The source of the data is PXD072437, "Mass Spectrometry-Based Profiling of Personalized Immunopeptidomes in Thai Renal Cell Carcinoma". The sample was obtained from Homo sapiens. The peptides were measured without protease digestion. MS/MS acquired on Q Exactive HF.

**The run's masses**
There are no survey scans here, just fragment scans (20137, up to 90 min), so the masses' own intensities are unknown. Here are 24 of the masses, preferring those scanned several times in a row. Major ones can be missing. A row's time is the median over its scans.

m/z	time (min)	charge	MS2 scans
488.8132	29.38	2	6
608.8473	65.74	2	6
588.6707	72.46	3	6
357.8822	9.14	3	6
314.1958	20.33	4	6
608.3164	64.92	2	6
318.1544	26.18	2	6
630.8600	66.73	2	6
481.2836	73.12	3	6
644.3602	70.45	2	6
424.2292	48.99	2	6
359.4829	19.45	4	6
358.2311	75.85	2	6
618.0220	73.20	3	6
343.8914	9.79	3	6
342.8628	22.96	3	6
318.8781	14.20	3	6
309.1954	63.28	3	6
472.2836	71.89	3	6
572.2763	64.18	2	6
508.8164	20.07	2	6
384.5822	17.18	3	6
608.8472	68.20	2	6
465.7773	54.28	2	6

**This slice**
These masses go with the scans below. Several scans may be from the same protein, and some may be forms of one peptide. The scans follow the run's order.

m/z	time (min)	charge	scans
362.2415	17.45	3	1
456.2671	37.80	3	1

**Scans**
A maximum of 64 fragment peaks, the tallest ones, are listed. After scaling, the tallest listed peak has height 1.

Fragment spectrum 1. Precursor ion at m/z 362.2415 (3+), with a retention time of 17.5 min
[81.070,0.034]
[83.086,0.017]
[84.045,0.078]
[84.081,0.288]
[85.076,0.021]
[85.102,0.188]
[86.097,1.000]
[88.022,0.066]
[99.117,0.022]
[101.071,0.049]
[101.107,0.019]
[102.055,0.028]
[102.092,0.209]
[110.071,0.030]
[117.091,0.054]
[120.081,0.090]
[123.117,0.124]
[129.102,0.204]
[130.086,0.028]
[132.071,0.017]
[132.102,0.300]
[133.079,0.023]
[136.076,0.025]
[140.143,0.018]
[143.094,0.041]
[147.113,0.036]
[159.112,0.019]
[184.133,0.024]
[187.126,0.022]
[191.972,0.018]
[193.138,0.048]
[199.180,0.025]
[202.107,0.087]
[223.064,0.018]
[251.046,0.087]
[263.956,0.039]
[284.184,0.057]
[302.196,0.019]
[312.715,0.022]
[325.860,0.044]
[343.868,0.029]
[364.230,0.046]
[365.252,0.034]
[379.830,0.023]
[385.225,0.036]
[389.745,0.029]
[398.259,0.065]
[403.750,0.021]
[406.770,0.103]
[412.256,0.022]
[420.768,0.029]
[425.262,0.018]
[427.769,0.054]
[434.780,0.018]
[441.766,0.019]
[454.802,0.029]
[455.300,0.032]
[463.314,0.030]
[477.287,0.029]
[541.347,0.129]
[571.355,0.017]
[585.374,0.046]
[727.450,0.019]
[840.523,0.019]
Labelled peaks: 84.05 [immonium Q-NH3], 84.08 [immonium K-NH3], 86.10 [immonium L/I], 101.07 [immonium Q], 101.11 [a1], 132.10 [y1], 364.23 [b6++], 412.26 [b7-NH3++], 420.77 [b7++], 727.45 [b6], 840.52 [b7]
Proposed peptides:
  KLTKQQLIL (80%)

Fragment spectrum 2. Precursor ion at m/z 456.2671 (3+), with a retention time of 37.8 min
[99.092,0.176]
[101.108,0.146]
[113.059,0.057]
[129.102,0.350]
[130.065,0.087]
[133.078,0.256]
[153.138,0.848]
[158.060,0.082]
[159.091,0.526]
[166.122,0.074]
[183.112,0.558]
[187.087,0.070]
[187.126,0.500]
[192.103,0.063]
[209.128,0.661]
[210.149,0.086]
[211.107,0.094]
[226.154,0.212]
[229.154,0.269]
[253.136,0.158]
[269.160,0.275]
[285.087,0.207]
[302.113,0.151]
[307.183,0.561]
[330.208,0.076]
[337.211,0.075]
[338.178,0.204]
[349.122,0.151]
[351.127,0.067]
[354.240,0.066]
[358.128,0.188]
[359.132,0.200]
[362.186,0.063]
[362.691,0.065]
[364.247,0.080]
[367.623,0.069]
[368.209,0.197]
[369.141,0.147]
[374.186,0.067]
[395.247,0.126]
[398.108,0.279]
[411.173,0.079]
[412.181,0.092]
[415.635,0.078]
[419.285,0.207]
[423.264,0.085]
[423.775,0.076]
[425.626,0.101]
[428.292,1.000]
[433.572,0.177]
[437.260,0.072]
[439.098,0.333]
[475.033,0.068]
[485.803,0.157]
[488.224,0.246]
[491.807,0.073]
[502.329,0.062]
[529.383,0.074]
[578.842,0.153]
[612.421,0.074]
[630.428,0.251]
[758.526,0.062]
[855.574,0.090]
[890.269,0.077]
Labelled peaks: 101.11 [immonium K], 129.10 [y1-H2O], 159.09 [immonium W], 183.11 [a2], 211.11 [b2], 419.29 [y7-H2O++], 428.29 [y7++], 485.80 [y8++], 529.38 [y4], 578.84 [y9++], 612.42 [y5-H2O], 630.43 [y5], 758.53 [y6], 855.57 [y7]
Proposed peptides:
  (-17.03)-QVWDPKTLIRK (99%)

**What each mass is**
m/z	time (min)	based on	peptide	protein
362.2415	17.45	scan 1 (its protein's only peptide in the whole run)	KLTKQQLIL (uncertain)	PSMD8, if the peptide is right (rests on one peptide)
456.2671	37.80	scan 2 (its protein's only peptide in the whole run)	(-17.03)-QVWDPKTLIRK	TRIO (rests on one peptide)